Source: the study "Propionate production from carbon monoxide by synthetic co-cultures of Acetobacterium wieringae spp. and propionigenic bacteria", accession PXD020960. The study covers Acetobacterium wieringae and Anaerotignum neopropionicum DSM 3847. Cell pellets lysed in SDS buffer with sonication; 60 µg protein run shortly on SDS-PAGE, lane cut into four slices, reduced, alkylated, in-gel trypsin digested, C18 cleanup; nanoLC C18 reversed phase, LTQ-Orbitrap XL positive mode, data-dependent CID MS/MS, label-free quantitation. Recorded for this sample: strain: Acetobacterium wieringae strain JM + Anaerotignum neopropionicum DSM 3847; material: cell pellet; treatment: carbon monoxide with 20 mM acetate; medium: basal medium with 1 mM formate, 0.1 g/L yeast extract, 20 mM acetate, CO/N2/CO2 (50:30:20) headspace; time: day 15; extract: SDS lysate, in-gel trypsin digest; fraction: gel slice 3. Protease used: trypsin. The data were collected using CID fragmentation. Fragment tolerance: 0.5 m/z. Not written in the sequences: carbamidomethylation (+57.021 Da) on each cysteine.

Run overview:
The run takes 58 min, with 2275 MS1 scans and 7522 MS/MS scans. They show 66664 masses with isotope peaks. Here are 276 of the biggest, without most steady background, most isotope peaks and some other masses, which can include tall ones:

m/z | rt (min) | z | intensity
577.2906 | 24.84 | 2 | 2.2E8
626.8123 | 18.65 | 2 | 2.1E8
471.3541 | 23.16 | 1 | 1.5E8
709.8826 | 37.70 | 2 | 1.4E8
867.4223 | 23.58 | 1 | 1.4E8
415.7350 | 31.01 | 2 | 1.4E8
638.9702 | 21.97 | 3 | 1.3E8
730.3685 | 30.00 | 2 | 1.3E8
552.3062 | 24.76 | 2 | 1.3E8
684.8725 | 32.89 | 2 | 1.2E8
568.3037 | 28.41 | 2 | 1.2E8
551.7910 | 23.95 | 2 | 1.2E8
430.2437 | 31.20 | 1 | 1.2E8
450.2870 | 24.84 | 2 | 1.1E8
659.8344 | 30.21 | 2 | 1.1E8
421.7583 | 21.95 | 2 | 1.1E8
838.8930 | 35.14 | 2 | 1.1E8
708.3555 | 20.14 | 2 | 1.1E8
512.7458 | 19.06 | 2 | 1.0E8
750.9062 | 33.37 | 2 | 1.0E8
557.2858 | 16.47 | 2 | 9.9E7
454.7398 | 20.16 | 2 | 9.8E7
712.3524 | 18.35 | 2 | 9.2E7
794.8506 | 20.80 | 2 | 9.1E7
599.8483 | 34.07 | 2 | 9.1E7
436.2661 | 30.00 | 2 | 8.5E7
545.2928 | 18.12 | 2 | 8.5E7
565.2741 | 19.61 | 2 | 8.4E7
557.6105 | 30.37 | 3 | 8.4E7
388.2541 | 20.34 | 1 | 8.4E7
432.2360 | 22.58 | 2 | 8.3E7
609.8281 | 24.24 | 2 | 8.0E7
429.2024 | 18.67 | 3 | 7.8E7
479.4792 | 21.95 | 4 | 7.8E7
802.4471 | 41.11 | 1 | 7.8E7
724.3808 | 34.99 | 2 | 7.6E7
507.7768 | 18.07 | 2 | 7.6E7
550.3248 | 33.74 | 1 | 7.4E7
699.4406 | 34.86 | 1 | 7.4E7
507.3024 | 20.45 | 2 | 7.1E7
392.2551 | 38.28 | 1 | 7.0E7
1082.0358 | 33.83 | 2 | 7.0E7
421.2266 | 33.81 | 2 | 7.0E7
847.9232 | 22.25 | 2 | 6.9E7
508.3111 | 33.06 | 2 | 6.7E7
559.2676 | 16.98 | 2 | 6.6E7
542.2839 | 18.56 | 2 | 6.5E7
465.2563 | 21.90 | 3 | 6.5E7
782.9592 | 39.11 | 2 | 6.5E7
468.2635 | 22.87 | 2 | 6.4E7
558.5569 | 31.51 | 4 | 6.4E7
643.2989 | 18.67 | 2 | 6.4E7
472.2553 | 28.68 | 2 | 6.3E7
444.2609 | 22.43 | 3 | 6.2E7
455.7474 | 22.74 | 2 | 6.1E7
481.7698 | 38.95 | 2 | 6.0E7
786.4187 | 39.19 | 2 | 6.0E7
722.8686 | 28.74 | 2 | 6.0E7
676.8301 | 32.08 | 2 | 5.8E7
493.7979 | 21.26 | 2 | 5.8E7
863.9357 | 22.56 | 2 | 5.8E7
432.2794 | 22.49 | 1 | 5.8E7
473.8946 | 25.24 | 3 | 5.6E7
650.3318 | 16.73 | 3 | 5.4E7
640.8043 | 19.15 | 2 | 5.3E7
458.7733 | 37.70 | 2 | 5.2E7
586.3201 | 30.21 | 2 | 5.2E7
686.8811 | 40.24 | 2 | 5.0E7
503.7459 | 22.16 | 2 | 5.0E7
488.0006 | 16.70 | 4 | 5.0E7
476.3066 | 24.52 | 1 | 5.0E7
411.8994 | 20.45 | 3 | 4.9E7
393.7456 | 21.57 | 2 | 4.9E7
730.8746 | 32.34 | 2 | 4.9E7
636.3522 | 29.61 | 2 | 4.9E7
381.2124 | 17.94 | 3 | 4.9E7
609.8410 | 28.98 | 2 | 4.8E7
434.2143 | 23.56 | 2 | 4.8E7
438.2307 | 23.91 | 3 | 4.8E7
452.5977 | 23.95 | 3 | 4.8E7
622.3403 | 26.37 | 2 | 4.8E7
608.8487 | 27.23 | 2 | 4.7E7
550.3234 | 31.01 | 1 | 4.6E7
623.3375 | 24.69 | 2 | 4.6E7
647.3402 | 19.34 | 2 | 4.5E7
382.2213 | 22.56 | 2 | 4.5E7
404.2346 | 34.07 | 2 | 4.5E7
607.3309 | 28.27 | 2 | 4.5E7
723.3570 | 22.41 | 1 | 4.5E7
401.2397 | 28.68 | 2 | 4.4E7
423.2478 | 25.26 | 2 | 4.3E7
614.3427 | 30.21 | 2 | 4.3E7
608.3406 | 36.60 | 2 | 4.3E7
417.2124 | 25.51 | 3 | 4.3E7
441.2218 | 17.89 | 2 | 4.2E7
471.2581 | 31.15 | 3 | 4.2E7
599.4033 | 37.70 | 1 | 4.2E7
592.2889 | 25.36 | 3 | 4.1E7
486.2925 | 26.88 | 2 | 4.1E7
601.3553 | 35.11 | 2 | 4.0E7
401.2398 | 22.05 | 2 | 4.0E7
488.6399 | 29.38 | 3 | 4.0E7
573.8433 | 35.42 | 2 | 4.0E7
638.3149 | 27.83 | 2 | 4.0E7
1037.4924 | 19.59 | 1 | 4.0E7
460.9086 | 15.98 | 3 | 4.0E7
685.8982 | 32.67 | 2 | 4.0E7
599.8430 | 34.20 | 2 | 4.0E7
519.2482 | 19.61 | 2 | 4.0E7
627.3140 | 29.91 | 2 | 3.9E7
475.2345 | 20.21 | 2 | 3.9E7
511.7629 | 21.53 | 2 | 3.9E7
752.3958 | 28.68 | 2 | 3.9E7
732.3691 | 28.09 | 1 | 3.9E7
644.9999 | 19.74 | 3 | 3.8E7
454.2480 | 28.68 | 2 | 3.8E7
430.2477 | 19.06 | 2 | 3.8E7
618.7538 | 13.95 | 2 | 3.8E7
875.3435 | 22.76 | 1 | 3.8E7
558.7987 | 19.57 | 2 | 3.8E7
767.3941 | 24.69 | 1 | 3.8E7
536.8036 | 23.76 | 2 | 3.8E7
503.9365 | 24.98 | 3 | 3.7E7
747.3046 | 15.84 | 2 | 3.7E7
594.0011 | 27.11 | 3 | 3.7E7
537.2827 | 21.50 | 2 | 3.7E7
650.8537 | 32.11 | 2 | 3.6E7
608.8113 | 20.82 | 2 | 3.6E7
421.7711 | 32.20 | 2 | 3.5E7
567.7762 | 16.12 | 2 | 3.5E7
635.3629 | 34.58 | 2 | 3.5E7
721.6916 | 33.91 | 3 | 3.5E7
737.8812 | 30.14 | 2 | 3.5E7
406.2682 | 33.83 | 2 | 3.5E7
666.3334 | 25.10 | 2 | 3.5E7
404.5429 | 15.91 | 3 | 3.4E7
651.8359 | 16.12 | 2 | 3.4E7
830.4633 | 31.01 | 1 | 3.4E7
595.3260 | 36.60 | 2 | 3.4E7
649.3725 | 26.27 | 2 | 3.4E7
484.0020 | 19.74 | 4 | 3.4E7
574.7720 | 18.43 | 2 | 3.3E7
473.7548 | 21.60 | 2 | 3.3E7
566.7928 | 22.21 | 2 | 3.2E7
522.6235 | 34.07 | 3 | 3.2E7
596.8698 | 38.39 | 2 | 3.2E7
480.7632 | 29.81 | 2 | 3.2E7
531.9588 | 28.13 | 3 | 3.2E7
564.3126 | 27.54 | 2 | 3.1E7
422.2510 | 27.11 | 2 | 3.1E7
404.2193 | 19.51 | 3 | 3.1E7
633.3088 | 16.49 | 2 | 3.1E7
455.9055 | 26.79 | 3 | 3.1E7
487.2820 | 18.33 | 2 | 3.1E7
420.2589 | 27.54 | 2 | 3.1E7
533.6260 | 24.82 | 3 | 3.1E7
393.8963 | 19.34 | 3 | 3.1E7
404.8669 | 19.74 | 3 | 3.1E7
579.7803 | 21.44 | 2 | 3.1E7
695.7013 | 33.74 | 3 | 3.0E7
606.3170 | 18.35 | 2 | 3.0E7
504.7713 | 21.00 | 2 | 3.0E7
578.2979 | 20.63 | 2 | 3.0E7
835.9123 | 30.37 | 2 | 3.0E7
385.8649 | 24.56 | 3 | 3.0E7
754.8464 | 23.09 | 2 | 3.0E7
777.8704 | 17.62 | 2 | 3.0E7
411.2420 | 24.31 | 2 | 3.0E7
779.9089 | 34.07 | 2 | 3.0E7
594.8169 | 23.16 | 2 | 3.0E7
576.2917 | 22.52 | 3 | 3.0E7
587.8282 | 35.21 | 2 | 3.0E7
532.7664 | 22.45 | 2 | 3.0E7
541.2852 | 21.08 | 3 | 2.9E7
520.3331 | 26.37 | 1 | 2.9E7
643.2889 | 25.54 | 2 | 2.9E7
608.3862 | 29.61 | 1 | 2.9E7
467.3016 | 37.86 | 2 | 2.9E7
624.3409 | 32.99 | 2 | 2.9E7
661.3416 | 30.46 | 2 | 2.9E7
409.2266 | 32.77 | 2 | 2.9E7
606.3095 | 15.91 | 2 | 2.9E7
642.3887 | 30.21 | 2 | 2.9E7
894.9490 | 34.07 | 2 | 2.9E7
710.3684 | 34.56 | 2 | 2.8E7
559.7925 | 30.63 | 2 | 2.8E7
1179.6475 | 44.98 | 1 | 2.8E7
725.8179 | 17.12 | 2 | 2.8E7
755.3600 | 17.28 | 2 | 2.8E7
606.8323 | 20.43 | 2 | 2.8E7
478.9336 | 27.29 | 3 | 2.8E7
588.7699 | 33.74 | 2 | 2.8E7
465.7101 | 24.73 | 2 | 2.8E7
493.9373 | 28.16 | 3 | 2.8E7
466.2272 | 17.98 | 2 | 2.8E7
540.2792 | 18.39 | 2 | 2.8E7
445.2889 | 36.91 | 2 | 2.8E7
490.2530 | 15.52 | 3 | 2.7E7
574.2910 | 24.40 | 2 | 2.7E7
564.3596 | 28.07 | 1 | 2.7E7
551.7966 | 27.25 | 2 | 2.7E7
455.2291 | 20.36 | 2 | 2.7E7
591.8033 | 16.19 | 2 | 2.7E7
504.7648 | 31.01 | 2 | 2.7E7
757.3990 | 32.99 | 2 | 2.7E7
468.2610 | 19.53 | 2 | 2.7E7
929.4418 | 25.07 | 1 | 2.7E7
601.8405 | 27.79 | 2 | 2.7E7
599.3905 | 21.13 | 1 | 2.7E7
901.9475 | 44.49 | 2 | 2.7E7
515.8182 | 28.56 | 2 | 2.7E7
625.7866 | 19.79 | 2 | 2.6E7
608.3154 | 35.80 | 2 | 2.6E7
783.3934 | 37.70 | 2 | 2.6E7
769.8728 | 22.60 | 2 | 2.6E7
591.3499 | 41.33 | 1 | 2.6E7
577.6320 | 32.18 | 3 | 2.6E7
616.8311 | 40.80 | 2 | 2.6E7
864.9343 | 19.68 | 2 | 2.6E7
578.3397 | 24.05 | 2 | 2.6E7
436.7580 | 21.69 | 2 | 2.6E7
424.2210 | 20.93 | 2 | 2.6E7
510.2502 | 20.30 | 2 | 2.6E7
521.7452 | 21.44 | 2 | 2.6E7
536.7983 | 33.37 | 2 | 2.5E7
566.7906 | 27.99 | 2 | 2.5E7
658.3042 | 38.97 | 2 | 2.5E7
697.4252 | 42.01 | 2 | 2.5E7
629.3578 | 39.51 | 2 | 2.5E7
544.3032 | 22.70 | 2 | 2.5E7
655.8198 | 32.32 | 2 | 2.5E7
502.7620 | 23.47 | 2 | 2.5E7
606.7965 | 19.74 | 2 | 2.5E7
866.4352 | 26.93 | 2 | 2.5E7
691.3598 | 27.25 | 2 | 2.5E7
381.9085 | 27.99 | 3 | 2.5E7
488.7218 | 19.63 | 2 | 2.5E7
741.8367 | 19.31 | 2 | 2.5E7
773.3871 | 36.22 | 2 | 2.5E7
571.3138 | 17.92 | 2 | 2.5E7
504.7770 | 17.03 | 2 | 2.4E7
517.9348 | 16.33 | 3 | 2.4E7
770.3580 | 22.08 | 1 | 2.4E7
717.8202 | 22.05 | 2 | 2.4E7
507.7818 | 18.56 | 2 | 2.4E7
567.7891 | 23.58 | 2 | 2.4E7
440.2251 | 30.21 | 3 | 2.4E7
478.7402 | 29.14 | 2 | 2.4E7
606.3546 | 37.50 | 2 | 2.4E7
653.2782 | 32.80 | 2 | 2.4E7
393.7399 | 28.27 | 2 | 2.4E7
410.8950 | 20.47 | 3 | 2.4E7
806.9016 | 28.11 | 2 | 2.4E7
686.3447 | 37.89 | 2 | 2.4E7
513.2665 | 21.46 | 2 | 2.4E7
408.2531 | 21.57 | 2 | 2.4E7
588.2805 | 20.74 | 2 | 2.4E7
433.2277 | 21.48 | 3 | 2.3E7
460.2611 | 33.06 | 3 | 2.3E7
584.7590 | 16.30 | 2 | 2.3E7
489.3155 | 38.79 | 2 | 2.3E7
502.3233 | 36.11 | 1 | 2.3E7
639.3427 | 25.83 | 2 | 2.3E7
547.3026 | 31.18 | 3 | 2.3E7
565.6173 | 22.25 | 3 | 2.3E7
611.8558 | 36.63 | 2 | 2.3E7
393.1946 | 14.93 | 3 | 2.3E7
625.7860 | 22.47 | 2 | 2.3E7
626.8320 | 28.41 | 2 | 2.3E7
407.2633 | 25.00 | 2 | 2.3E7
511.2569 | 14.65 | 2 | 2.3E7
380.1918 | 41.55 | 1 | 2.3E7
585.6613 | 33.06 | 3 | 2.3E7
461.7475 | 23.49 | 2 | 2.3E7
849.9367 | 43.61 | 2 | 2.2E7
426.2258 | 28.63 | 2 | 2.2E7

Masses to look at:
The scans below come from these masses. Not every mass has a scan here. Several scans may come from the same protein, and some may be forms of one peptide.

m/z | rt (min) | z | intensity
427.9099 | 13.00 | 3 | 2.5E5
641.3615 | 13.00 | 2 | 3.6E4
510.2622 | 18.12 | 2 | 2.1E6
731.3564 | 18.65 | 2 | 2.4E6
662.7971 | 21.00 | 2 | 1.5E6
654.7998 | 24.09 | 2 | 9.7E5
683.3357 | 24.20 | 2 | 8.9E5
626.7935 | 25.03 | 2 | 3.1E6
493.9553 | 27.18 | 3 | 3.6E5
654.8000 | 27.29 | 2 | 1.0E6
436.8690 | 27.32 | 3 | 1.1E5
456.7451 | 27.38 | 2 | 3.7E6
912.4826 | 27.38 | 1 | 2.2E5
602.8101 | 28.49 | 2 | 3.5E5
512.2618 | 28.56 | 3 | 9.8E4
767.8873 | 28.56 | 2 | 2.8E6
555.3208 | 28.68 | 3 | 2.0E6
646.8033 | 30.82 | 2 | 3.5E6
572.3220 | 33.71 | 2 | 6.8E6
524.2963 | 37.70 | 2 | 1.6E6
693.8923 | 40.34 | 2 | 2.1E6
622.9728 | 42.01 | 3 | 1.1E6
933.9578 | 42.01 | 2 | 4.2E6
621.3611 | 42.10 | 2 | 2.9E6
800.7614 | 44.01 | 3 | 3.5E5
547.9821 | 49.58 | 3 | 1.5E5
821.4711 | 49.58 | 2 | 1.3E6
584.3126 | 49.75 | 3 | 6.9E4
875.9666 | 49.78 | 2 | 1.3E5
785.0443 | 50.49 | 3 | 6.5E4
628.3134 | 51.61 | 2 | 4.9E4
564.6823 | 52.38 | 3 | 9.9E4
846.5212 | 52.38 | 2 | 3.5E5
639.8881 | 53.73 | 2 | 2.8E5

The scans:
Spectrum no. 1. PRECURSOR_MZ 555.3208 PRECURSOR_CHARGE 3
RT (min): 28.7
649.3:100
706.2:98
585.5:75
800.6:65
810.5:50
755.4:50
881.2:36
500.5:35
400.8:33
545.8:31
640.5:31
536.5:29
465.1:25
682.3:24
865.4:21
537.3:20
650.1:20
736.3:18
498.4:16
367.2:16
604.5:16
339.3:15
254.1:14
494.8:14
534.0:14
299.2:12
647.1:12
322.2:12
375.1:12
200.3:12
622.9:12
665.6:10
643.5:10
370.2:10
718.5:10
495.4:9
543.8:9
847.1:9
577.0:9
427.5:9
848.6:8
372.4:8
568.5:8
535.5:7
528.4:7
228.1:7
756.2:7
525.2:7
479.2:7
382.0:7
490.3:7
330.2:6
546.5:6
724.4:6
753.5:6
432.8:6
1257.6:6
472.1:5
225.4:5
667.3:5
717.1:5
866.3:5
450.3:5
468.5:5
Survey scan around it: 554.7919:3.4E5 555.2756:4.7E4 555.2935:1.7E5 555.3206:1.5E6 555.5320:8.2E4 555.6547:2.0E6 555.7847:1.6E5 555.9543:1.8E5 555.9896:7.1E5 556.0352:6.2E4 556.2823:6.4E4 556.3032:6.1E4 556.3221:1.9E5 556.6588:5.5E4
Possible sequences:
  GPVLQGIAKPVNDLSR, very strong, 99%
From: Phosphate acetyltransferase (pta, A0A136WB98, Anaerotignum neopropionicum)
Explained peaks: 254.1 is b3+; 367.2 is b4+; 375.1 is y3+; 400.8 is y7++; 432.8 is b9++; 465.1 is y8++ or y13-H2O+++; 490.3 is y4+; 495.4 is b5+; 500.5 is y9++; 536.5 is y15+++; 585.5 is y11++; 640.5 is y12-H2O++; 649.3 is y12++; 706.2 is y13++; 736.3 is b8+; 755.4 is y14++; 800.6 is y7+

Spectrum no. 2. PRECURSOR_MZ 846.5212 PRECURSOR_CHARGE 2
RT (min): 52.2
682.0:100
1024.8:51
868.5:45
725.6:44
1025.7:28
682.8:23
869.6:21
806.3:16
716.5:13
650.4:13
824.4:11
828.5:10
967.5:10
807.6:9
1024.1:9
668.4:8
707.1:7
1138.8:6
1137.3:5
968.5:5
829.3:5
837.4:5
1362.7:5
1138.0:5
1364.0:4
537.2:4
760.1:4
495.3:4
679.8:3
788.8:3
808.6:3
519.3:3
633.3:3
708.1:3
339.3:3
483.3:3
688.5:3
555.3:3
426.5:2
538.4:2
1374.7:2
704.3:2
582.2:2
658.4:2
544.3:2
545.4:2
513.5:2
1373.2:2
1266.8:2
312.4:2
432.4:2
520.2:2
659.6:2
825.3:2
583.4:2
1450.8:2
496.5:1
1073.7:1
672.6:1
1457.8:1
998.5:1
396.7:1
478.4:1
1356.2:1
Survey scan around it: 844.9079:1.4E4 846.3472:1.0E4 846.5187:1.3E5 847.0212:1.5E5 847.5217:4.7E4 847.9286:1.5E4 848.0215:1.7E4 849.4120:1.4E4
Possible sequences:
  ELSPQLGVPIILLTAK, very strong, 99%
From: Stage 0 sporulation protein A homolog (yycF_1, A0A1F2PLZ5, Acetobacterium wieringae)
Explained peaks: 537.2 is b5-H2O+; 555.3 is b5+; 650.4 is b6-H2O+; 658.4 is y6+; 668.4 is b6+; 682.0 is y13++; 707.1 is b7-H2O+; 708.1 is b7-H2O+ isotope; 716.5 is y14-H2O++; 725.6 is y14++; 806.3 is b8-H2O+; 824.4 is b8+; 825.3 is b8+ isotope; 837.4 is p-H2O++; 868.5 is y8+; 869.6 is y8+ isotope; 967.5 is y9+; 968.5 is y9+ isotope; 1024.8 is y10+; 1025.7 is y10+ isotope; 1362.7 is y13+

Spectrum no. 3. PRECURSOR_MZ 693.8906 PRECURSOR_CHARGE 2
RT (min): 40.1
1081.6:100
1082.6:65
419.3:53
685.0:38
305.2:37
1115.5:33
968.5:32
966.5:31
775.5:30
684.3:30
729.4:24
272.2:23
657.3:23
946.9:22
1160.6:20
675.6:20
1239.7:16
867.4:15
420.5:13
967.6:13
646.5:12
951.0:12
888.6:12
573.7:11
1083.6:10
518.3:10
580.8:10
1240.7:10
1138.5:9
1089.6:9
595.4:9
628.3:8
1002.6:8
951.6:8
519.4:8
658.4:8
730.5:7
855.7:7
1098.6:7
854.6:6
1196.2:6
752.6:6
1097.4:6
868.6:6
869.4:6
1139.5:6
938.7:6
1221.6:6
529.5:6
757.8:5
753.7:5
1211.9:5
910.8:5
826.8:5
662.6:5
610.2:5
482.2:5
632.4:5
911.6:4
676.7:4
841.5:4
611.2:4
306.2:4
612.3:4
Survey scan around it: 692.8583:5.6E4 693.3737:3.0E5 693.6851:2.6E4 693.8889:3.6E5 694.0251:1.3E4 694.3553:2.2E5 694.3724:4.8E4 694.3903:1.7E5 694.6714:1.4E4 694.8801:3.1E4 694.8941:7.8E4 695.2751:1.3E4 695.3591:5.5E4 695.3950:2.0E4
Possible sequences:
  LLASNLEQVFPR, very strong, 99%
From: Stage 0 sporulation protein A homolog (yycF_1, A0A1F2PLZ5, Acetobacterium wieringae)
Explained peaks: 272.2 is y2+; 419.3 is y3+; 420.5 is y3+ isotope; 482.2 is b5-NH3+; 518.3 is y4+; 580.8 is y10++; 595.4 is b6-NH3+; 646.5 is y5+; 685.0 is p-H2O++; 775.5 is y6+; 841.5 is a8+; 888.6 is y7+; 951.6 is b9-NH3+; 968.5 is b9+; 1002.6 is y8+; 1089.6 is y9+; 1098.6 is b10-NH3+; 1160.6 is y10+

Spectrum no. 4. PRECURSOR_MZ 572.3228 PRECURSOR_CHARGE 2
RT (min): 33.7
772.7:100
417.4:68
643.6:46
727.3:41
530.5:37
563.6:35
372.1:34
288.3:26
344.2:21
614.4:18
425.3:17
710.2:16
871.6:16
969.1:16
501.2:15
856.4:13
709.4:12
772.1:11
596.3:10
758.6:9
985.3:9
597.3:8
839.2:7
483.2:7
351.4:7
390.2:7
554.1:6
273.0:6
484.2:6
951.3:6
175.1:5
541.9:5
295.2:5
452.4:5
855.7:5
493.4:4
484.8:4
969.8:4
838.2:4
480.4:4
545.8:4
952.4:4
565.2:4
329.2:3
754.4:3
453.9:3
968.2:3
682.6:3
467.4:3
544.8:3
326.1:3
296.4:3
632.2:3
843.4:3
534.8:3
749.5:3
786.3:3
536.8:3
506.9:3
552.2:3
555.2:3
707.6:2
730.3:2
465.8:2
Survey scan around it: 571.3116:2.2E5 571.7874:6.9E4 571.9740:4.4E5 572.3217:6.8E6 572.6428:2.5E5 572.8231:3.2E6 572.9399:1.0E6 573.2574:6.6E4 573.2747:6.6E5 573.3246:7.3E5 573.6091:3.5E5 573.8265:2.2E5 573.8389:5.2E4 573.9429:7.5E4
Possible sequences:
  ASNVELLEIR, very strong, 99%
From: BMC domain-containing protein (LNN31_04765, A0ABY6HGX6, Acetobacterium wieringae)
Explained peaks: 175.1 is y1+; 273.0 is b3+; 288.3 is y2+; 344.2 is a4+; 372.1 is b4+; 417.4 is y3+; 483.2 is b5-H2O+; 501.2 is b5+; 530.5 is y4+; 563.6 is p-H2O++; 596.3 is b6-H2O+; 614.4 is b6+; 643.6 is y5+; 709.4 is b7-H2O+; 727.3 is b7+; 772.7 is y6+; 856.4 is b8+; 871.6 is y7+; 985.3 is y8+

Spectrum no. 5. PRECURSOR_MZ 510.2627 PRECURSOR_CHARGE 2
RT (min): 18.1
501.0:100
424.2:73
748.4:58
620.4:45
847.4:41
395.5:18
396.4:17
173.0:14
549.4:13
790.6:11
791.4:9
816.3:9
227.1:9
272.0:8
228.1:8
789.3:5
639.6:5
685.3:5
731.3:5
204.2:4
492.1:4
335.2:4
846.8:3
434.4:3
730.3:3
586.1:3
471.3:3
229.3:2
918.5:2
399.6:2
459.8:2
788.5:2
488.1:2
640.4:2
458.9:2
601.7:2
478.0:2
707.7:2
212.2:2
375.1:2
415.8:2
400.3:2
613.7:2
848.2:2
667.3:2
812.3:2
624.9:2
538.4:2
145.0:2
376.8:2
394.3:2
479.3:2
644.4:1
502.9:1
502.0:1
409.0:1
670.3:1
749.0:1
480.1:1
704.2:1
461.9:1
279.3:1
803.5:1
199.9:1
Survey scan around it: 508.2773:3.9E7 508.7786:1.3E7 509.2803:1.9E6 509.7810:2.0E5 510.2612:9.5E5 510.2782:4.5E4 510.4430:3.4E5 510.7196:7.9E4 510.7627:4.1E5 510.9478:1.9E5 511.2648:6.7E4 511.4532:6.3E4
Possible sequences:
  TAVQADVMGK, very strong, 99%
From: Phosphate acetyltransferase (pta, A0A136WB98, Anaerotignum neopropionicum)
Explained peaks: 173.0 is b2+; 204.2 is y2+; 272.0 is b3+; 335.2 is y3+; 424.2 is y8++; 434.4 is y4+; 459.8 is y9++; 471.3 is b5+; 501.0 is p-H2O++; 549.4 is y5+; 586.1 is b6+; 620.4 is y6+; 685.3 is b7+; 730.3 is y7-H2O+; 731.3 is y7-NH3+; 748.4 is y7+; 816.3 is b8+; 847.4 is y8+; 848.2 is y8+ isotope; 918.5 is y9+

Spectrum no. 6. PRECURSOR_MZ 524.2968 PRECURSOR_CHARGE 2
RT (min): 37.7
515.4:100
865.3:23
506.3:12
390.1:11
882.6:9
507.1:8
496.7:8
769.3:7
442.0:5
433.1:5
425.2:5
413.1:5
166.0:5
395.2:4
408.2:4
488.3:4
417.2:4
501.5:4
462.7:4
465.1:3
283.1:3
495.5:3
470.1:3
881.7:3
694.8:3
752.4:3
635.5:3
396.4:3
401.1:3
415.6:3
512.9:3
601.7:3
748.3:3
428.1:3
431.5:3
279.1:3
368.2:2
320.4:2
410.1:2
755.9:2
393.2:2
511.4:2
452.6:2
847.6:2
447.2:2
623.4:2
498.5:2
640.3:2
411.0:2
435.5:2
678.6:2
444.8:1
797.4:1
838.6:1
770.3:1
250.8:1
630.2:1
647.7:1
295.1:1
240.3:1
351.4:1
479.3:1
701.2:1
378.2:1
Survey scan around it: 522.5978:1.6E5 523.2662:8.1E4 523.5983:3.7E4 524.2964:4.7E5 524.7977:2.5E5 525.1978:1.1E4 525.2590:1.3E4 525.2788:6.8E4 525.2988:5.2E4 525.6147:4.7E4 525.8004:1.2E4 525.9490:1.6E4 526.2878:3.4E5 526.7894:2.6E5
Possible sequences:
  QGNLKVELF, very strong, 99%
From: Glucose-1-phosphate thymidylyltransferase (rmlA, A0A1F2PHC4, Acetobacterium wieringae)
Explained peaks: 166.0 is y1+; 279.1 is y2+; 283.1 is b3-NH3+; 390.1 is y3-H2O+; 395.2 is b4-H2O+; 408.2 is y3+; 413.1 is b4+; 515.4 is p-H2O++; 748.3 is y6+; 752.4 is b7-NH3+; 769.3 is b7+; 770.3 is b7+ isotope; 865.3 is b8-NH3+; 882.6 is b8+

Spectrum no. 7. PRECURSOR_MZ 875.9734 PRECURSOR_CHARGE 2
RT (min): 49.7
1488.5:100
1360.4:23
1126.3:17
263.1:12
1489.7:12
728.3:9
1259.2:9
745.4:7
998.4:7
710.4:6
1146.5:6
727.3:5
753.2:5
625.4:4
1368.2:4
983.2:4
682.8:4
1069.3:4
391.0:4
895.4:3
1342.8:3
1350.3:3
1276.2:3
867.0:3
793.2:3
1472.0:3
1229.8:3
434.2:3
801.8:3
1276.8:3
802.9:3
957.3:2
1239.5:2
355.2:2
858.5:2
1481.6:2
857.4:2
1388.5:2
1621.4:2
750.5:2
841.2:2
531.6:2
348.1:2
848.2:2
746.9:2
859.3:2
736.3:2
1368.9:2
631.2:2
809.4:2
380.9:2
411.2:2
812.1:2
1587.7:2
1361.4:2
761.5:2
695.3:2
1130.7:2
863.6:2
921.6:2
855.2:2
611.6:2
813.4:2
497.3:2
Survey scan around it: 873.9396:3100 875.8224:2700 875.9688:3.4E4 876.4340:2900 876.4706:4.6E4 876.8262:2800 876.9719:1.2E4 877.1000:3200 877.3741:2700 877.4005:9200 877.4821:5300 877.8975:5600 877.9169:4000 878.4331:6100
Possible sequences:
  VLGLELGADDYLTKPF, strong, 95%
From: Stage 0 sporulation protein A homolog (yycF_1, A0A1F2PLZ5, Acetobacterium wieringae)
Explained peaks: 263.1 is y2+; 355.2 is a4+; 391.0 is y3+; 625.4 is b6+; 753.2 is b8+; 793.2 is b15++; 983.2 is b10+; 998.4 is y8+; 1069.3 is y9+; 1126.3 is y10+; 1146.5 is b11+; 1239.5 is y11+; 1259.2 is b12+; 1360.4 is b13+; 1361.4 is b13+ isotope; 1481.6 is y13+; 1488.5 is b14+; 1489.7 is b14+ isotope

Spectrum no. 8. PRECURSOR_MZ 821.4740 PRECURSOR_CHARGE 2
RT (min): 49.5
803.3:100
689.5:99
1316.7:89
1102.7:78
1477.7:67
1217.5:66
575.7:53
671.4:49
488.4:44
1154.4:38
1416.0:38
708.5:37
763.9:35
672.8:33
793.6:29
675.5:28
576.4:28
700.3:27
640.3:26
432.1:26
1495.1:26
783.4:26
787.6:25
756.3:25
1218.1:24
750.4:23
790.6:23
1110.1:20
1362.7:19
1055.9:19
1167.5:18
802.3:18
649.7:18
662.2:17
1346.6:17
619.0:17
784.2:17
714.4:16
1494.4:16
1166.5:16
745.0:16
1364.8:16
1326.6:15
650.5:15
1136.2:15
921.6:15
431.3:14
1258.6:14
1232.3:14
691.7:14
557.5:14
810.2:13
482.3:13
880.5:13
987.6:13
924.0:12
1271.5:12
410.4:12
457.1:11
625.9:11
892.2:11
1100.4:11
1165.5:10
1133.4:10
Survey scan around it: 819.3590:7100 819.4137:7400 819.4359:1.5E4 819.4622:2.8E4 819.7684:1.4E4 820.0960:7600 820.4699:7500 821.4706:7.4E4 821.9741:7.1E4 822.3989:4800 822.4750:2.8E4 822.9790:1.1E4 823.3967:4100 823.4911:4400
Possible sequences:
  ILVVDDEASIVDLIK, very strong, 99%
From: Stage 0 sporulation protein A homolog (yycF_1, A0A1F2PLZ5, Acetobacterium wieringae)
Explained peaks: 488.4 is y4+; 700.3 is y6+; 708.5 is y13++; 787.6 is y7+; 987.6 is y9+; 1102.7 is y10+; 1217.5 is y11+; 1316.7 is y12+; 1364.8 is b13-H2O+; 1416.0 is y13+

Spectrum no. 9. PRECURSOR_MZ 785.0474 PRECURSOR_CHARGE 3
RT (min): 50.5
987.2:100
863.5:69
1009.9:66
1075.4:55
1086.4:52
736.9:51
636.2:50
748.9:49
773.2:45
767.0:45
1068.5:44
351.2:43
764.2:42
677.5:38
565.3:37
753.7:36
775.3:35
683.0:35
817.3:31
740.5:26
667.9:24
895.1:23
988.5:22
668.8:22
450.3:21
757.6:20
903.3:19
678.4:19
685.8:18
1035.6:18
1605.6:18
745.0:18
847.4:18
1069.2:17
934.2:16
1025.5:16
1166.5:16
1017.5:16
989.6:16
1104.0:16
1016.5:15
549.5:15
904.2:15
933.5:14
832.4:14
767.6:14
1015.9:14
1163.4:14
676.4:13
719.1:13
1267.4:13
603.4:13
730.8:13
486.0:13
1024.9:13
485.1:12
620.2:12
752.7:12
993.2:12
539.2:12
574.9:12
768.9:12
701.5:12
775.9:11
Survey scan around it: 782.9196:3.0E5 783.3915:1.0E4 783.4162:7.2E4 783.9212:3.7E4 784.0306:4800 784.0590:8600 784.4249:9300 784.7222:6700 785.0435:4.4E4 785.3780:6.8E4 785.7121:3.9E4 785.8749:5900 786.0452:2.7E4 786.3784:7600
Possible sequences:
  GCSANDIVAVVTMTAVQADVM(+15.99)GK, very strong, 99%
From: Phosphate acetyltransferase (pta, A0A136WB98, Anaerotignum neopropionicum)
Explained peaks: 351.2 is y3+; 450.3 is y4+; 565.3 is y5+; 574.9 is y11-H2O++; 636.2 is y6+; 701.5 is b14-H2O++; 736.9 is b15-H2O++; 764.2 is y7+; 768.9 is y15++; 817.3 is b8+; 863.5 is y8+; 895.1 is b18++; 987.2 is b10+; 993.2 is b20-H2O++; 1017.5 is y10-H2O+; 1024.9 is y20++; 1035.6 is y10+; 1068.5 is y21++; 1075.4 is b21++; 1086.4 is b11+; 1104.0 is b22++; 1166.5 is y11+; 1267.4 is y12+

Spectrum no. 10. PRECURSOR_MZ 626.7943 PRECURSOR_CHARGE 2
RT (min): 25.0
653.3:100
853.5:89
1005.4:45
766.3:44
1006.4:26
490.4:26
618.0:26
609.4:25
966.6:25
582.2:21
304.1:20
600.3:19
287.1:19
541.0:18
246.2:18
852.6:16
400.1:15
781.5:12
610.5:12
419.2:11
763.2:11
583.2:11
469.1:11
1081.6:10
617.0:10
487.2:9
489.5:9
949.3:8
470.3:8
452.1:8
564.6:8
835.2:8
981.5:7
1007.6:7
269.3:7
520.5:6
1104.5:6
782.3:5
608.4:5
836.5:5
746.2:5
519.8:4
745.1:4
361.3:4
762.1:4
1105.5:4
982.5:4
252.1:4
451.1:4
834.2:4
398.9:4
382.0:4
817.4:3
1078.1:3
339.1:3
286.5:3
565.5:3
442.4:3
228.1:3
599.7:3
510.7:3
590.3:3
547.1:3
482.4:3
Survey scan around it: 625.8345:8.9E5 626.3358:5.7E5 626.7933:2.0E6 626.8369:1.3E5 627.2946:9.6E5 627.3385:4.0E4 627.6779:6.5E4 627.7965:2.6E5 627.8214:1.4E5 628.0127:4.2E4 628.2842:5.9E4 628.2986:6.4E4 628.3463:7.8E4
Possible sequences:
  NGDLSIYADER, very strong, 99%
From: Stage 0 sporulation protein A homolog (yycF_1, A0A1F2PLZ5, Acetobacterium wieringae)
Explained peaks: 269.3 is b3-H2O+; 287.1 is b3+; 304.1 is y2+; 400.1 is b4+; 419.2 is y3+; 469.1 is b5-H2O+; 487.2 is b5+; 490.4 is y4+; 582.2 is b6-H2O+; 600.3 is b6+; 618.0 is p-H2O++; 653.3 is y5+; 746.2 is b7-NH3+; 763.2 is b7+; 766.3 is y6+; 817.4 is b8-NH3+; 836.5 is y7-NH3+; 853.5 is y7+; 949.3 is b9+; 966.6 is y8+; 1081.6 is y9+

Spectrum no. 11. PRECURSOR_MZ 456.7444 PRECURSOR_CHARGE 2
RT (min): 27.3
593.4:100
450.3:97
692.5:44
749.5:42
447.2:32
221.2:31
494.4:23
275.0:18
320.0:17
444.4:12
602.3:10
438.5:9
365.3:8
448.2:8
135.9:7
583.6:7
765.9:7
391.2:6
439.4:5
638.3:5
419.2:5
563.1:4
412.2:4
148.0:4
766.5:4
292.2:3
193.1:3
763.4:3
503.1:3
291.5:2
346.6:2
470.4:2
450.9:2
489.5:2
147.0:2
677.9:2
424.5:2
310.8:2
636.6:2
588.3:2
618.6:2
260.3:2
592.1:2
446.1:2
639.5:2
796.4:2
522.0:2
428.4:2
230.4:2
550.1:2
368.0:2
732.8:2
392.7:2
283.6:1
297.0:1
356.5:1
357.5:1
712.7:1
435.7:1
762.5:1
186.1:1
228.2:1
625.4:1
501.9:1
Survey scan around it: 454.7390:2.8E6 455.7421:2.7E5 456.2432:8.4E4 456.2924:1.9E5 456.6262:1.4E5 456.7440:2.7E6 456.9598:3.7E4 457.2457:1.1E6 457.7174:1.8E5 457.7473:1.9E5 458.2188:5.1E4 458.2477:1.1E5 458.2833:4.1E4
Possible sequences:
  YGVVEFAK, very strong, 99%
From: Glucose-1-phosphate thymidylyltransferase (rmlA, A0A1F2PHC4, Acetobacterium wieringae)
Explained peaks: 193.1 is a2+; 221.2 is b2+; 292.2 is a3+; 320.0 is b3+; 365.3 is y3+; 419.2 is b4+; 494.4 is y4+; 593.4 is y5+; 692.5 is y6+; 749.5 is y7+; 766.5 is b7+

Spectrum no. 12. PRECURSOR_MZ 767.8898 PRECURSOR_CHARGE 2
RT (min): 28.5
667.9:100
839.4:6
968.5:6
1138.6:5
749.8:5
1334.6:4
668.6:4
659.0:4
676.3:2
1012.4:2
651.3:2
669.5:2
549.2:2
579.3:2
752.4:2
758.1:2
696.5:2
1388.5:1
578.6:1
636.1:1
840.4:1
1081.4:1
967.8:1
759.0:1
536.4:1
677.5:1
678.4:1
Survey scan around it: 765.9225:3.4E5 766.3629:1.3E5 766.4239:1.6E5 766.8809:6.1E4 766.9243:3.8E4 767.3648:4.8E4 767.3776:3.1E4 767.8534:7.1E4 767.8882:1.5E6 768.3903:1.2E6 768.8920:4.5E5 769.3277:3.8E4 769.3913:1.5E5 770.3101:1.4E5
Possible sequences:
  SIPVGIESTDEM(+15.99)LK, very strong, 99%
From: BMC domain-containing protein (LNN31_04765, A0ABY6HGX6, Acetobacterium wieringae)
Explained peaks: 651.3 is y5+; 659.0 is y12-H2O++; 667.9 is y12++; 696.5 is b7+; 839.4 is y7+; 840.4 is y7+ isotope; 968.5 is y8+; 1138.6 is y10+; 1334.6 is y12+

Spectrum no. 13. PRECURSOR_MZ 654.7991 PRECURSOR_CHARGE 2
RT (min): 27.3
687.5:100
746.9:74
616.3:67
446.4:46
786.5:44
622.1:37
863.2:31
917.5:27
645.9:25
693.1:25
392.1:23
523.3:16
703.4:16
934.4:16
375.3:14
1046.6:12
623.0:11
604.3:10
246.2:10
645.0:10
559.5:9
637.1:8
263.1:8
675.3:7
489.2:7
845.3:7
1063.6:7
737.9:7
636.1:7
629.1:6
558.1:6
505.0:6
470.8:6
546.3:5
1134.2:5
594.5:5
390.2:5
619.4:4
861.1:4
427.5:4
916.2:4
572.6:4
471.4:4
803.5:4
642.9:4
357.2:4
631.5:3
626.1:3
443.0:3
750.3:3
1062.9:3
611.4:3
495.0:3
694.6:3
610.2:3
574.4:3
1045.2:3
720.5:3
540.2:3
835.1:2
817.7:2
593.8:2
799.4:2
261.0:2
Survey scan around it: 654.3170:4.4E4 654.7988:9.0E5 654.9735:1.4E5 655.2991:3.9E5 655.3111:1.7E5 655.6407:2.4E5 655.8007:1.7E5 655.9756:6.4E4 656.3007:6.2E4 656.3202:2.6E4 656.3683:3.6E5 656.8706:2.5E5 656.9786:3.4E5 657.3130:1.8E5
Possible sequences:
  M(+15.99)DEMVAGLAEAR, very strong, 99%
From: Phosphate acetyltransferase (pta, A0A136WB98, Anaerotignum neopropionicum)
Explained peaks: 246.2 is y2+; 263.1 is b2+; 357.2 is y3-H2O+; 375.3 is y3+; 392.1 is b3+; 446.4 is y4+; 523.3 is b4+; 559.5 is y5+; 604.3 is b5-H2O+; 616.3 is y6+; 622.1 is b5+; 623.0 is b5+ isotope; 645.9 is p-H2O++; 675.3 is b6-H2O+; 687.5 is y7+; 693.1 is b6+; 750.3 is b7+; 786.5 is y8+; 845.3 is b8-H2O+; 863.2 is b8+; 917.5 is y9+; 934.4 is b9+; 1046.6 is y10+; 1063.6 is b10+

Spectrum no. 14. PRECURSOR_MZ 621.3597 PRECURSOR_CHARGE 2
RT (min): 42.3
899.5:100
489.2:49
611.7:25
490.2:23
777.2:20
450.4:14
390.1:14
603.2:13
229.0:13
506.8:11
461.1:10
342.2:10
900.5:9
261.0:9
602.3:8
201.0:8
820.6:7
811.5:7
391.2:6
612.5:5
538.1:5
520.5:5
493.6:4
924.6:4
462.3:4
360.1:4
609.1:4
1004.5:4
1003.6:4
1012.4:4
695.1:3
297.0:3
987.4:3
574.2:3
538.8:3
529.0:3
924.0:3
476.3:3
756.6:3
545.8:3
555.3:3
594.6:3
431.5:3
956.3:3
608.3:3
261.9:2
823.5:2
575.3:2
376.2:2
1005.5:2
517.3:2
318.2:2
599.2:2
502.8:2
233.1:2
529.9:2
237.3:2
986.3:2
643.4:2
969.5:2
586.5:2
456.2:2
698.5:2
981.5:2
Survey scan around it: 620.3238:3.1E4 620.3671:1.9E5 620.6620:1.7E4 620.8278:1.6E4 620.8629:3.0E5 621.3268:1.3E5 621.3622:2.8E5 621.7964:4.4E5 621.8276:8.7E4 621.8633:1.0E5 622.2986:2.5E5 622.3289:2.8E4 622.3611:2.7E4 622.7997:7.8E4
Possible sequences:
  DGLAEIVLIGNK, moderate, 70%
  none of these, very weak, 30%
From: Phosphate acetyltransferase (pta, A0A136WB98, Anaerotignum neopropionicum), if the peptide is right
Explained peaks: 261.0 is y2+; 318.2 is y3+; 431.5 is y4+; 599.2 is b6+; 698.5 is b7+; 756.6 is y7+; 811.5 is b8+; 924.6 is b9+; 981.5 is b10+

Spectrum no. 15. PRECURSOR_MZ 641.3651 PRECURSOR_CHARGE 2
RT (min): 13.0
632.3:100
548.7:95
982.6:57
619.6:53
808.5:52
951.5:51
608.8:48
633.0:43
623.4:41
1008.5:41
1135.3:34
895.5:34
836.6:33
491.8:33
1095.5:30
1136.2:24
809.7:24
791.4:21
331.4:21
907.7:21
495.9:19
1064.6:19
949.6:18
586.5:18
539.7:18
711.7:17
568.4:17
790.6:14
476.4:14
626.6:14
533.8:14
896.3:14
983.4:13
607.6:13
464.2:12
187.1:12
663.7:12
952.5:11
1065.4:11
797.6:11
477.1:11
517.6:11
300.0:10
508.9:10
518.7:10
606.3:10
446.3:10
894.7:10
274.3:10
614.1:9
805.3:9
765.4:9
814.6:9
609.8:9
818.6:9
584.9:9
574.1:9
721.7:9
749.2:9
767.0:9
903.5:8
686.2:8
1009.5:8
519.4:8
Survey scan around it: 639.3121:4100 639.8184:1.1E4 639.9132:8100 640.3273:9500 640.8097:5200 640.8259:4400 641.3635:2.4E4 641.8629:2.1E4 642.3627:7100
Possible sequences:
  SVISSPHKDIAK, very strong, 99%
From: BMC domain-containing protein (LNN31_04765, A0ABY6HGX6, Acetobacterium wieringae)
Explained peaks: 187.1 is b2+; 331.4 is y3+; 446.3 is y4+; 476.4 is b9++; 491.8 is y9++; 548.7 is y10++; 632.3 is p-H2O++; 791.4 is y7-NH3+; 808.5 is y7+; 809.7 is y7+ isotope; 836.6 is b8+; 895.5 is y8+; 896.3 is y8+ isotope; 951.5 is b9+; 952.5 is b9+ isotope; 982.6 is y9+; 983.4 is y9+ isotope; 1064.6 is b10+; 1065.4 is b10+ isotope; 1095.5 is y10+

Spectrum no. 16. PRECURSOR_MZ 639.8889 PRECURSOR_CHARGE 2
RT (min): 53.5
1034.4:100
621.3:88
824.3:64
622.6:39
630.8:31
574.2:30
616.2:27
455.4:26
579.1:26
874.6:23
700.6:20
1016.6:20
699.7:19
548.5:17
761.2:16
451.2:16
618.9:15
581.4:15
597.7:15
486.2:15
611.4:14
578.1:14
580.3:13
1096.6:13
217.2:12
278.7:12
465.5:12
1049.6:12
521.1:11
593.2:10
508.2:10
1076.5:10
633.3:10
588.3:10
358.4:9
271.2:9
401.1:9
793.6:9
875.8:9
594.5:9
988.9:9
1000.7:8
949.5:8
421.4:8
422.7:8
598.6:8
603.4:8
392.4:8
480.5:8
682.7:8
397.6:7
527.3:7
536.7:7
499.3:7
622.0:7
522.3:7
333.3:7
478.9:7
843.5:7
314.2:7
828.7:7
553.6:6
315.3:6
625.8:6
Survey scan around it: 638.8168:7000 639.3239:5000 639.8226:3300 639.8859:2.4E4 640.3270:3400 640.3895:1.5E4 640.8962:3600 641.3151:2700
Possible sequences:
  ELSPQLGVPIIL, weak, 45%
  none of these, weak, 55%
From: Stage 0 sporulation protein A homolog (yycF_1, A0A1F2PLZ5, Acetobacterium wieringae), if the peptide is right
Explained peaks: 358.4 is y3+; 455.4 is y4+; 527.3 is a5+; 611.4 is y6+; 630.8 is p-H2O++; 824.3 is b8+; 949.5 is y9+; 1016.6 is b10-H2O+; 1034.4 is b10+

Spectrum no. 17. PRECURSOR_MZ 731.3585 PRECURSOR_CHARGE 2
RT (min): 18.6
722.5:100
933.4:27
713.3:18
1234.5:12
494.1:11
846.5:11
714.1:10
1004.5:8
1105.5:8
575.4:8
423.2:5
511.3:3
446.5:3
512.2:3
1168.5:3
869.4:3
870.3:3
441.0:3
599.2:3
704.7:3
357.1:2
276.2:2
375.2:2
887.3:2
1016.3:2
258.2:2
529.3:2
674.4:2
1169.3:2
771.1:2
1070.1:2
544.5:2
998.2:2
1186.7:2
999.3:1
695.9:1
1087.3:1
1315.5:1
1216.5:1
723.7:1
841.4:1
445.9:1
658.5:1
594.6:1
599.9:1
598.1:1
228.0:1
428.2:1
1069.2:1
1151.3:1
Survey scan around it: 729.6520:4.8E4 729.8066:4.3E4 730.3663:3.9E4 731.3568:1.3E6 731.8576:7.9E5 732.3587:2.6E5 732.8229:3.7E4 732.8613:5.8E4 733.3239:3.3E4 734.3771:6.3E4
Possible sequences:
  QVETASDGVEAVEK, very strong, 99%
From: Stage 0 sporulation protein A homolog (yycF_1, A0A1F2PLZ5, Acetobacterium wieringae)
Explained peaks: 276.2 is y2+; 375.2 is y3+; 494.1 is y10-H2O++ or y10-NH3++; 511.3 is b5-H2O+; 575.4 is y5+; 599.2 is b6-NH3+; 713.3 is y7-H2O+ or b7-H2O+; 722.5 is p-H2O++; 846.5 is y8+; 869.4 is b9-H2O+; 887.3 is b9+; 933.4 is y9+; 1004.5 is y10+; 1016.3 is b10+; 1105.5 is y11+; 1168.5 is b12-H2O+; 1169.3 is b12-H2O+ isotope; 1234.5 is y12+

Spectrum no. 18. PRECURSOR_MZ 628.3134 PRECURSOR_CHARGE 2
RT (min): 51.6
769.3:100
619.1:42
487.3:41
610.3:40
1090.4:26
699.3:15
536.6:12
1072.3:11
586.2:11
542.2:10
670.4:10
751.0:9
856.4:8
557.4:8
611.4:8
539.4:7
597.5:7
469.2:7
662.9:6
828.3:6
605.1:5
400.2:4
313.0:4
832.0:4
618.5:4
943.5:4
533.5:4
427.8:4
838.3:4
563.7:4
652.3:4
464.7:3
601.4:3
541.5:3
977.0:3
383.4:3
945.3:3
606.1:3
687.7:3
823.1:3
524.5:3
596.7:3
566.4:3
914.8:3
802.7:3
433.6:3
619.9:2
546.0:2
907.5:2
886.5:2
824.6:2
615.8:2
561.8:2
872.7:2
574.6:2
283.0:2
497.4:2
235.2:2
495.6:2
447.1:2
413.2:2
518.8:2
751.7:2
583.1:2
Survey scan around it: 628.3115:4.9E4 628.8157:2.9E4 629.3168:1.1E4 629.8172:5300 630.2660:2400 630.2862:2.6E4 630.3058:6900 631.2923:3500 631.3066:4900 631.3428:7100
Possible sequences:
  TAPGTELVSSFF, very strong, 99%
From: Phosphate acetyltransferase (pta, A0A136WB98, Anaerotignum neopropionicum)
Explained peaks: 313.0 is y2+; 469.2 is y4-H2O+; 487.3 is y4+; 557.4 is b6+; 586.2 is y5+; 619.1 is p-H2O++; 652.3 is b7-H2O+; 670.4 is b7+; 699.3 is y6+; 769.3 is b8+; 838.3 is b9-H2O+; 856.4 is b9+; 943.5 is b10+; 1072.3 is b11-H2O+; 1090.4 is b11+

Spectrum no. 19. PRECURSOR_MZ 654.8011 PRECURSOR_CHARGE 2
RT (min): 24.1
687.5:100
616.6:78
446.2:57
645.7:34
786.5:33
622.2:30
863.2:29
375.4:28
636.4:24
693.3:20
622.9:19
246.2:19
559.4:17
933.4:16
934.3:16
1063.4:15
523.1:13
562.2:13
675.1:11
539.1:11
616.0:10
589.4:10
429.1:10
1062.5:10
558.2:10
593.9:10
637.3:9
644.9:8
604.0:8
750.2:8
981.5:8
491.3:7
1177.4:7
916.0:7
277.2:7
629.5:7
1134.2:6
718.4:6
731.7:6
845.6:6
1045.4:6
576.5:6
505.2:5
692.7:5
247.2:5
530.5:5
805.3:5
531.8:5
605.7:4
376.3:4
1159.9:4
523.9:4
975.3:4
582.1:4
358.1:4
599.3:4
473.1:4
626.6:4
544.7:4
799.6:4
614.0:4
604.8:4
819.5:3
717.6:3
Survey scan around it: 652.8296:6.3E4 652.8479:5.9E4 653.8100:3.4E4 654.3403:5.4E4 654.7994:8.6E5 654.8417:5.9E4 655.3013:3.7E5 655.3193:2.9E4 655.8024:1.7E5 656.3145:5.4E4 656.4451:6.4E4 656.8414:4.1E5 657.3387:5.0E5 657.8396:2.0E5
Same precursor as scan 13, but 3 min earlier. A modification may sit on another residue here, which would move the fragments between the two sites. Recurring here: that scan's b10+, y2+, y3+, y4+, y5+, y6+, y7+ and y8+.
Possible sequences:
  MDEM(+15.99)VAGLAEAR, very strong, 99%
From: Phosphate acetyltransferase (pta, A0A136WB98, Anaerotignum neopropionicum)
Explained peaks: 246.2 is y2+; 375.4 is y3+; 429.1 is y4-NH3+; 446.2 is y4+; 505.2 is b4-H2O+; 523.1 is b4+; 531.8 is y10++; 559.4 is y5+; 589.4 is y11++; 599.3 is y6-NH3+; 616.6 is y6+; 622.2 is b5+; 645.7 is p-H2O++; 675.1 is b6-H2O+; 687.5 is y7+; 693.3 is b6+; 750.2 is b7+; 786.5 is y8+; 863.2 is b8+; 933.4 is y9+; 1062.5 is y10+; 1063.4 is b10+; 1177.4 is y11+

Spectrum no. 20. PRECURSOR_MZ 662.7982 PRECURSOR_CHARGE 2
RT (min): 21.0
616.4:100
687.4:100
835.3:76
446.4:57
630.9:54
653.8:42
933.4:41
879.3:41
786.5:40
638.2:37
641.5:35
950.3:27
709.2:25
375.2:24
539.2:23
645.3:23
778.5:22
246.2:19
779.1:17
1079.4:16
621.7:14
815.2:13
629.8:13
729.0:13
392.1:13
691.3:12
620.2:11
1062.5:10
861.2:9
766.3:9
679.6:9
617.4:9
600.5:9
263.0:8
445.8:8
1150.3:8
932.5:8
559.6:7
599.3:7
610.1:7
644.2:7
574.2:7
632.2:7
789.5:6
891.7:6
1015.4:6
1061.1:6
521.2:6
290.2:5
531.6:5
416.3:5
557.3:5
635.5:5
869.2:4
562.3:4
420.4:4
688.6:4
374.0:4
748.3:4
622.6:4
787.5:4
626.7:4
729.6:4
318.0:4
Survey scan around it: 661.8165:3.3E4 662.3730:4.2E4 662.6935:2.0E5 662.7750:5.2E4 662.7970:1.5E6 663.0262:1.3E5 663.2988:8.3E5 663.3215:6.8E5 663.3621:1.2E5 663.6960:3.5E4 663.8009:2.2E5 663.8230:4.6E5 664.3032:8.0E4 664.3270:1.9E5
Against scan 19, the neutral mass is about 15.99 Da heavier. Shared peaks include that scan's y2+, y3+, y4+, y6+, y7+, y8+, y9+ and y10+. Moved by the same mass: scan 19's b4+ to 539.2, b5+ to 638.2, b6+ to 709.2, b7+ to 766.3, b8+ to 879.3.
Possible sequences:
  M(+15.99)DEM(+15.99)VAGLAEAR, very strong, 99%
From: Phosphate acetyltransferase (pta, A0A136WB98, Anaerotignum neopropionicum)
Explained peaks: 246.2 is y2+; 263.0 is b2+; 374.0 is b3-H2O+; 375.2 is y3+; 392.1 is b3+; 446.4 is y4+; 521.2 is b4-H2O+; 539.2 is b4+; 599.3 is y6-NH3+; 610.1 is a5+; 616.4 is y6+; 617.4 is y6+ isotope; 620.2 is b5-H2O+; 638.2 is b5+; 653.8 is p-H2O++; 687.4 is y7+; 688.6 is y7+ isotope; 691.3 is b6-H2O+; 709.2 is b6+; 748.3 is b7-H2O+; 766.3 is b7+; 786.5 is y8+; 787.5 is y8+ isotope; 879.3 is b8+; 932.5 is b9-H2O+; 933.4 is y9+; 950.3 is b9+; 1062.5 is y10+; 1079.4 is b10+

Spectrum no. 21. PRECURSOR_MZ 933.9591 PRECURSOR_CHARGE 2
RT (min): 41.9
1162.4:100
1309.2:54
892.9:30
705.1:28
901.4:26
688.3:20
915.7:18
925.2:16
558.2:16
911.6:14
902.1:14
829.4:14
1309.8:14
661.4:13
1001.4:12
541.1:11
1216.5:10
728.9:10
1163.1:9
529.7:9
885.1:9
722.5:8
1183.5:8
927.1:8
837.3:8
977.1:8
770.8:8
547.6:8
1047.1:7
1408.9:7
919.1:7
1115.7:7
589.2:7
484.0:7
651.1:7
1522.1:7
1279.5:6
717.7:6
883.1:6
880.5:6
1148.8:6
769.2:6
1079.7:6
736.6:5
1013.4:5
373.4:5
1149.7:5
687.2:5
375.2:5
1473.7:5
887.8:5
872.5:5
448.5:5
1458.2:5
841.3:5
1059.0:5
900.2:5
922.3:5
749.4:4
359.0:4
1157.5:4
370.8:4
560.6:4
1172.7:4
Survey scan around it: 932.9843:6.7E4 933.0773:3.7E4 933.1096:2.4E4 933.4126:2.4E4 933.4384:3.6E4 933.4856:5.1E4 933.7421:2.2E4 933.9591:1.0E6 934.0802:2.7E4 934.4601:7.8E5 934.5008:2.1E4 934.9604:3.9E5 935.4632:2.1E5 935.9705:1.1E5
Possible sequences:
  ANCLVFPDIDAGNIGYK, very strong, 99%
From: Phosphate acetyltransferase (pta, A0A136WB98, Anaerotignum neopropionicum)
Explained peaks: 541.1 is b5-NH3+; 558.2 is b5+; 651.1 is y6+; 687.2 is b6-H2O+; 688.3 is b6-NH3+; 722.5 is y7+; 837.3 is y8+; 841.3 is y15++; 900.2 is b8-NH3+; 925.2 is p-H2O++; 1013.4 is b9-NH3+; 1162.4 is y11+; 1216.5 is b11+; 1309.2 is y12+

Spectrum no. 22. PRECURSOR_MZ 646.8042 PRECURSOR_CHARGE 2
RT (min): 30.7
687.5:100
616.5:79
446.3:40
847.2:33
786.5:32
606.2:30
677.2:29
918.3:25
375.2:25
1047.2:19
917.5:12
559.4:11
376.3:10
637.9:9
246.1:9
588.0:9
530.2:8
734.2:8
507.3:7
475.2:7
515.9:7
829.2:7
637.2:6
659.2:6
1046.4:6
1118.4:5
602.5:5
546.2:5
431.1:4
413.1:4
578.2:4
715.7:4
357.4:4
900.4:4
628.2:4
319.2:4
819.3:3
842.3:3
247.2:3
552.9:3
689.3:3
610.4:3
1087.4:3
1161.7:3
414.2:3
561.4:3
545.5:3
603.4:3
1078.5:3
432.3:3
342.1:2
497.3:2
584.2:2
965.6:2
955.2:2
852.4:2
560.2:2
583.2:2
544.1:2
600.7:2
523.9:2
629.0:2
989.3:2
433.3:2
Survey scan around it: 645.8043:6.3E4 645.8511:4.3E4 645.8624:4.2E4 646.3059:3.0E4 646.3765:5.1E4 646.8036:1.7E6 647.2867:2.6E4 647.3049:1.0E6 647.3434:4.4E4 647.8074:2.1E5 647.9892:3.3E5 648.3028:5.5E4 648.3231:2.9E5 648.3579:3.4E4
Compared with scan 13, the neutral mass is about 15.99 Da lighter. Recurring here: scan 13's y3+, y4+, y5+, y6+, y7+, y8+, y9+ and y10+. Moved by the same mass: that scan's b4+ to 507.3, b5+ to 606.2, b6+ to 677.2, b7+ to 734.2, b8+ to 847.2.
Possible sequences:
  MDEMVAGLAEAR, very strong, 99%
From: Phosphate acetyltransferase (pta, A0A136WB98, Anaerotignum neopropionicum)
Explained peaks: 246.1 is y2+; 375.2 is y3+; 446.3 is y4+; 507.3 is b4+; 523.9 is y10++; 559.4 is y5+; 578.2 is a5+; 588.0 is b5-H2O+; 606.2 is b5+; 616.5 is y6+; 637.9 is p-H2O++; 659.2 is b6-H2O+; 677.2 is b6+; 687.5 is y7+; 734.2 is b7+; 786.5 is y8+; 847.2 is b8+; 917.5 is y9+; 918.3 is b9+; 1046.4 is y10+; 1047.2 is b10+; 1118.4 is b11+; 1161.7 is y11+

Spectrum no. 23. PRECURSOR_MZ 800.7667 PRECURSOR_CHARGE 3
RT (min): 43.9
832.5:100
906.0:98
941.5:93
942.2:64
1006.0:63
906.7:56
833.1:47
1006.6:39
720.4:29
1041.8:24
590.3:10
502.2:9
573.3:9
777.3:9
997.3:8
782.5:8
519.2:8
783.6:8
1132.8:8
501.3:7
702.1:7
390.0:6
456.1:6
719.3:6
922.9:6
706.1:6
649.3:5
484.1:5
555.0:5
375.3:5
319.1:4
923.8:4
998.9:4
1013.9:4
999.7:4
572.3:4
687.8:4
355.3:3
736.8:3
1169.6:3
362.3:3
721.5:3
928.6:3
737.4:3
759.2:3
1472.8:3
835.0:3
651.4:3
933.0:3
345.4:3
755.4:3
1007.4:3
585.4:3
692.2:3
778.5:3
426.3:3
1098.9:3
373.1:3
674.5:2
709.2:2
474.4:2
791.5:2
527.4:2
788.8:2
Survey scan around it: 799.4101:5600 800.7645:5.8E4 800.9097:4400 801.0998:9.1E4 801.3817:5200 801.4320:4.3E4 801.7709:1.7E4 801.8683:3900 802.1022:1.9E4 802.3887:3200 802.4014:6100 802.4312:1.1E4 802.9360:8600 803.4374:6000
Compared with scan 1, the neutral mass is about 736.34 Da heavier. Recurring here: scan 1's y3+, y11++, y12++, y13++ and y14++. Moved by the same mass: scan 1's b8+ to 1472.8 (b15+ here).
Possible sequences:
  FGNAEAFGPVLQGIAKPVNDLSR, very strong, 99%
From: Phosphate acetyltransferase (pta, A0A136WB98, Anaerotignum neopropionicum)
Explained peaks: 319.1 is b3+; 373.1 is b4-NH3+; 375.3 is y3+; 390.0 is b4+; 501.3 is b5-H2O+; 502.2 is b5-NH3+; 519.2 is b5+; 573.3 is b6-NH3+; 585.4 is y11++; 590.3 is b6+; 649.3 is y12++; 706.1 is y13++; 719.3 is b7-H2O+; 720.4 is b7-NH3+; 721.5 is b7-NH3+ isotope; 737.4 is b7+; 755.4 is y14++; 777.3 is b8-NH3+; 778.5 is b8-NH3+ isotope; 832.5 is y16++; 906.0 is y17++; 928.6 is y8+; 941.5 is y18++; 997.3 is y19-H2O++; 1006.0 is y19++; 1041.8 is y20++; 1169.6 is y11+; 1472.8 is b15+

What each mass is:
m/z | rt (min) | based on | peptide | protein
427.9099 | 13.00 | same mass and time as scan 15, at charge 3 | SVISSPHKDIAK | BMC domain-containing protein (A0ABY6HGX6)
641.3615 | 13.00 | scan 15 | SVISSPHKDIAK | BMC domain-containing protein (A0ABY6HGX6)
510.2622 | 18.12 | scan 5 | TAVQADVMGK | pta
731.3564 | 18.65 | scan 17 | QVETASDGVEAVEK | Stage 0 sporulation protein A homolog (A0A1F2PLZ5)
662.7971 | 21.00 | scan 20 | M(+15.99)DEM(+15.99)VAGLAEAR | pta
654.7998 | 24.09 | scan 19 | MDEM(+15.99)VAGLAEAR | pta
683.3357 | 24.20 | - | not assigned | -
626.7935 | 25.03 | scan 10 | NGDLSIYADER | Stage 0 sporulation protein A homolog (A0A1F2PLZ5)
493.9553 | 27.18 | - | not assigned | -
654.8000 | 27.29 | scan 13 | M(+15.99)DEMVAGLAEAR | pta
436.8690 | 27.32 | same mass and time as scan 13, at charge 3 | M(+15.99)DEMVAGLAEAR | pta
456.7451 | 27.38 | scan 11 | YGVVEFAK | rmlA
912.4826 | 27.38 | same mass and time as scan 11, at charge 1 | YGVVEFAK | rmlA
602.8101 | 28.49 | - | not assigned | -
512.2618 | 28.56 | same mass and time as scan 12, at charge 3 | SIPVGIESTDEM(+15.99)LK | BMC domain-containing protein (A0ABY6HGX6)
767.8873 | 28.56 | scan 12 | SIPVGIESTDEM(+15.99)LK | BMC domain-containing protein (A0ABY6HGX6)
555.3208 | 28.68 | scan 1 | GPVLQGIAKPVNDLSR | pta
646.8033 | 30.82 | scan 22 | MDEMVAGLAEAR | pta
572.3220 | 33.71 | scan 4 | ASNVELLEIR | BMC domain-containing protein (A0ABY6HGX6)
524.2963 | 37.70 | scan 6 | QGNLKVELF | rmlA
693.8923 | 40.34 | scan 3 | LLASNLEQVFPR | Stage 0 sporulation protein A homolog (A0A1F2PLZ5)
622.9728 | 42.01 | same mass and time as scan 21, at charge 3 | ANCLVFPDIDAGNIGYK | pta
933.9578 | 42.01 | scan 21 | ANCLVFPDIDAGNIGYK | pta
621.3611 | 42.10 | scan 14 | DGLAEIVLIGNK (uncertain) | pta, if the peptide is right
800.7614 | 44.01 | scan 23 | FGNAEAFGPVLQGIAKPVNDLSR | pta
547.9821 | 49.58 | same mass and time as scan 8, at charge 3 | ILVVDDEASIVDLIK | Stage 0 sporulation protein A homolog (A0A1F2PLZ5)
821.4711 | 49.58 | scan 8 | ILVVDDEASIVDLIK | Stage 0 sporulation protein A homolog (A0A1F2PLZ5)
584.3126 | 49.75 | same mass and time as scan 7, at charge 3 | VLGLELGADDYLTKPF | Stage 0 sporulation protein A homolog (A0A1F2PLZ5)
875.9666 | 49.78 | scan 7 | VLGLELGADDYLTKPF | Stage 0 sporulation protein A homolog (A0A1F2PLZ5)
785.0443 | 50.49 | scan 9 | GCSANDIVAVVTMTAVQADVM(+15.99)GK | pta
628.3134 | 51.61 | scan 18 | TAPGTELVSSFF | pta
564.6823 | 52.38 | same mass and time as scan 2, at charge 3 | ELSPQLGVPIILLTAK | Stage 0 sporulation protein A homolog (A0A1F2PLZ5)
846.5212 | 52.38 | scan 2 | ELSPQLGVPIILLTAK | Stage 0 sporulation protein A homolog (A0A1F2PLZ5)
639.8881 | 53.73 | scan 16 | ELSPQLGVPIIL (only a guess) | Stage 0 sporulation protein A homolog (A0A1F2PLZ5), if the peptide is right

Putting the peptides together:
- Scans 1, 5, 9, 13, 18, 19, 20, 21, 22 and 23: 7 peptides of Phosphate acetyltransferase (pta, A0A136WB98, Anaerotignum neopropionicum). These scans cover residues 141-152, 207-218, 333-349 and 354-399 of its 399 residues. Scan 14 may belong here too.
- Scans 2, 3, 7, 8, 10 and 17: 6 peptides of Stage 0 sporulation protein A homolog (yycF_1, A0A1F2PLZ5, Acetobacterium wieringae). These scans cover residues 5-19, 28-41, 67-82, 89-104, 135-145 and 166-177 of its 228 residues. Scan 16 may belong here too.
- Scans 4, 12 and 15: 3 peptides of BMC domain-containing protein (LNN31_04765, A0ABY6HGX6, Acetobacterium wieringae). These scans cover residues 12-25, 118-127 and 168-179 of its 182 residues.
- Scans 6 and 11: 2 peptides of Glucose-1-phosphate thymidylyltransferase (rmlA, A0A1F2PHC4, Acetobacterium wieringae). These scans cover residues 143-150 and 207-215 of its 289 residues.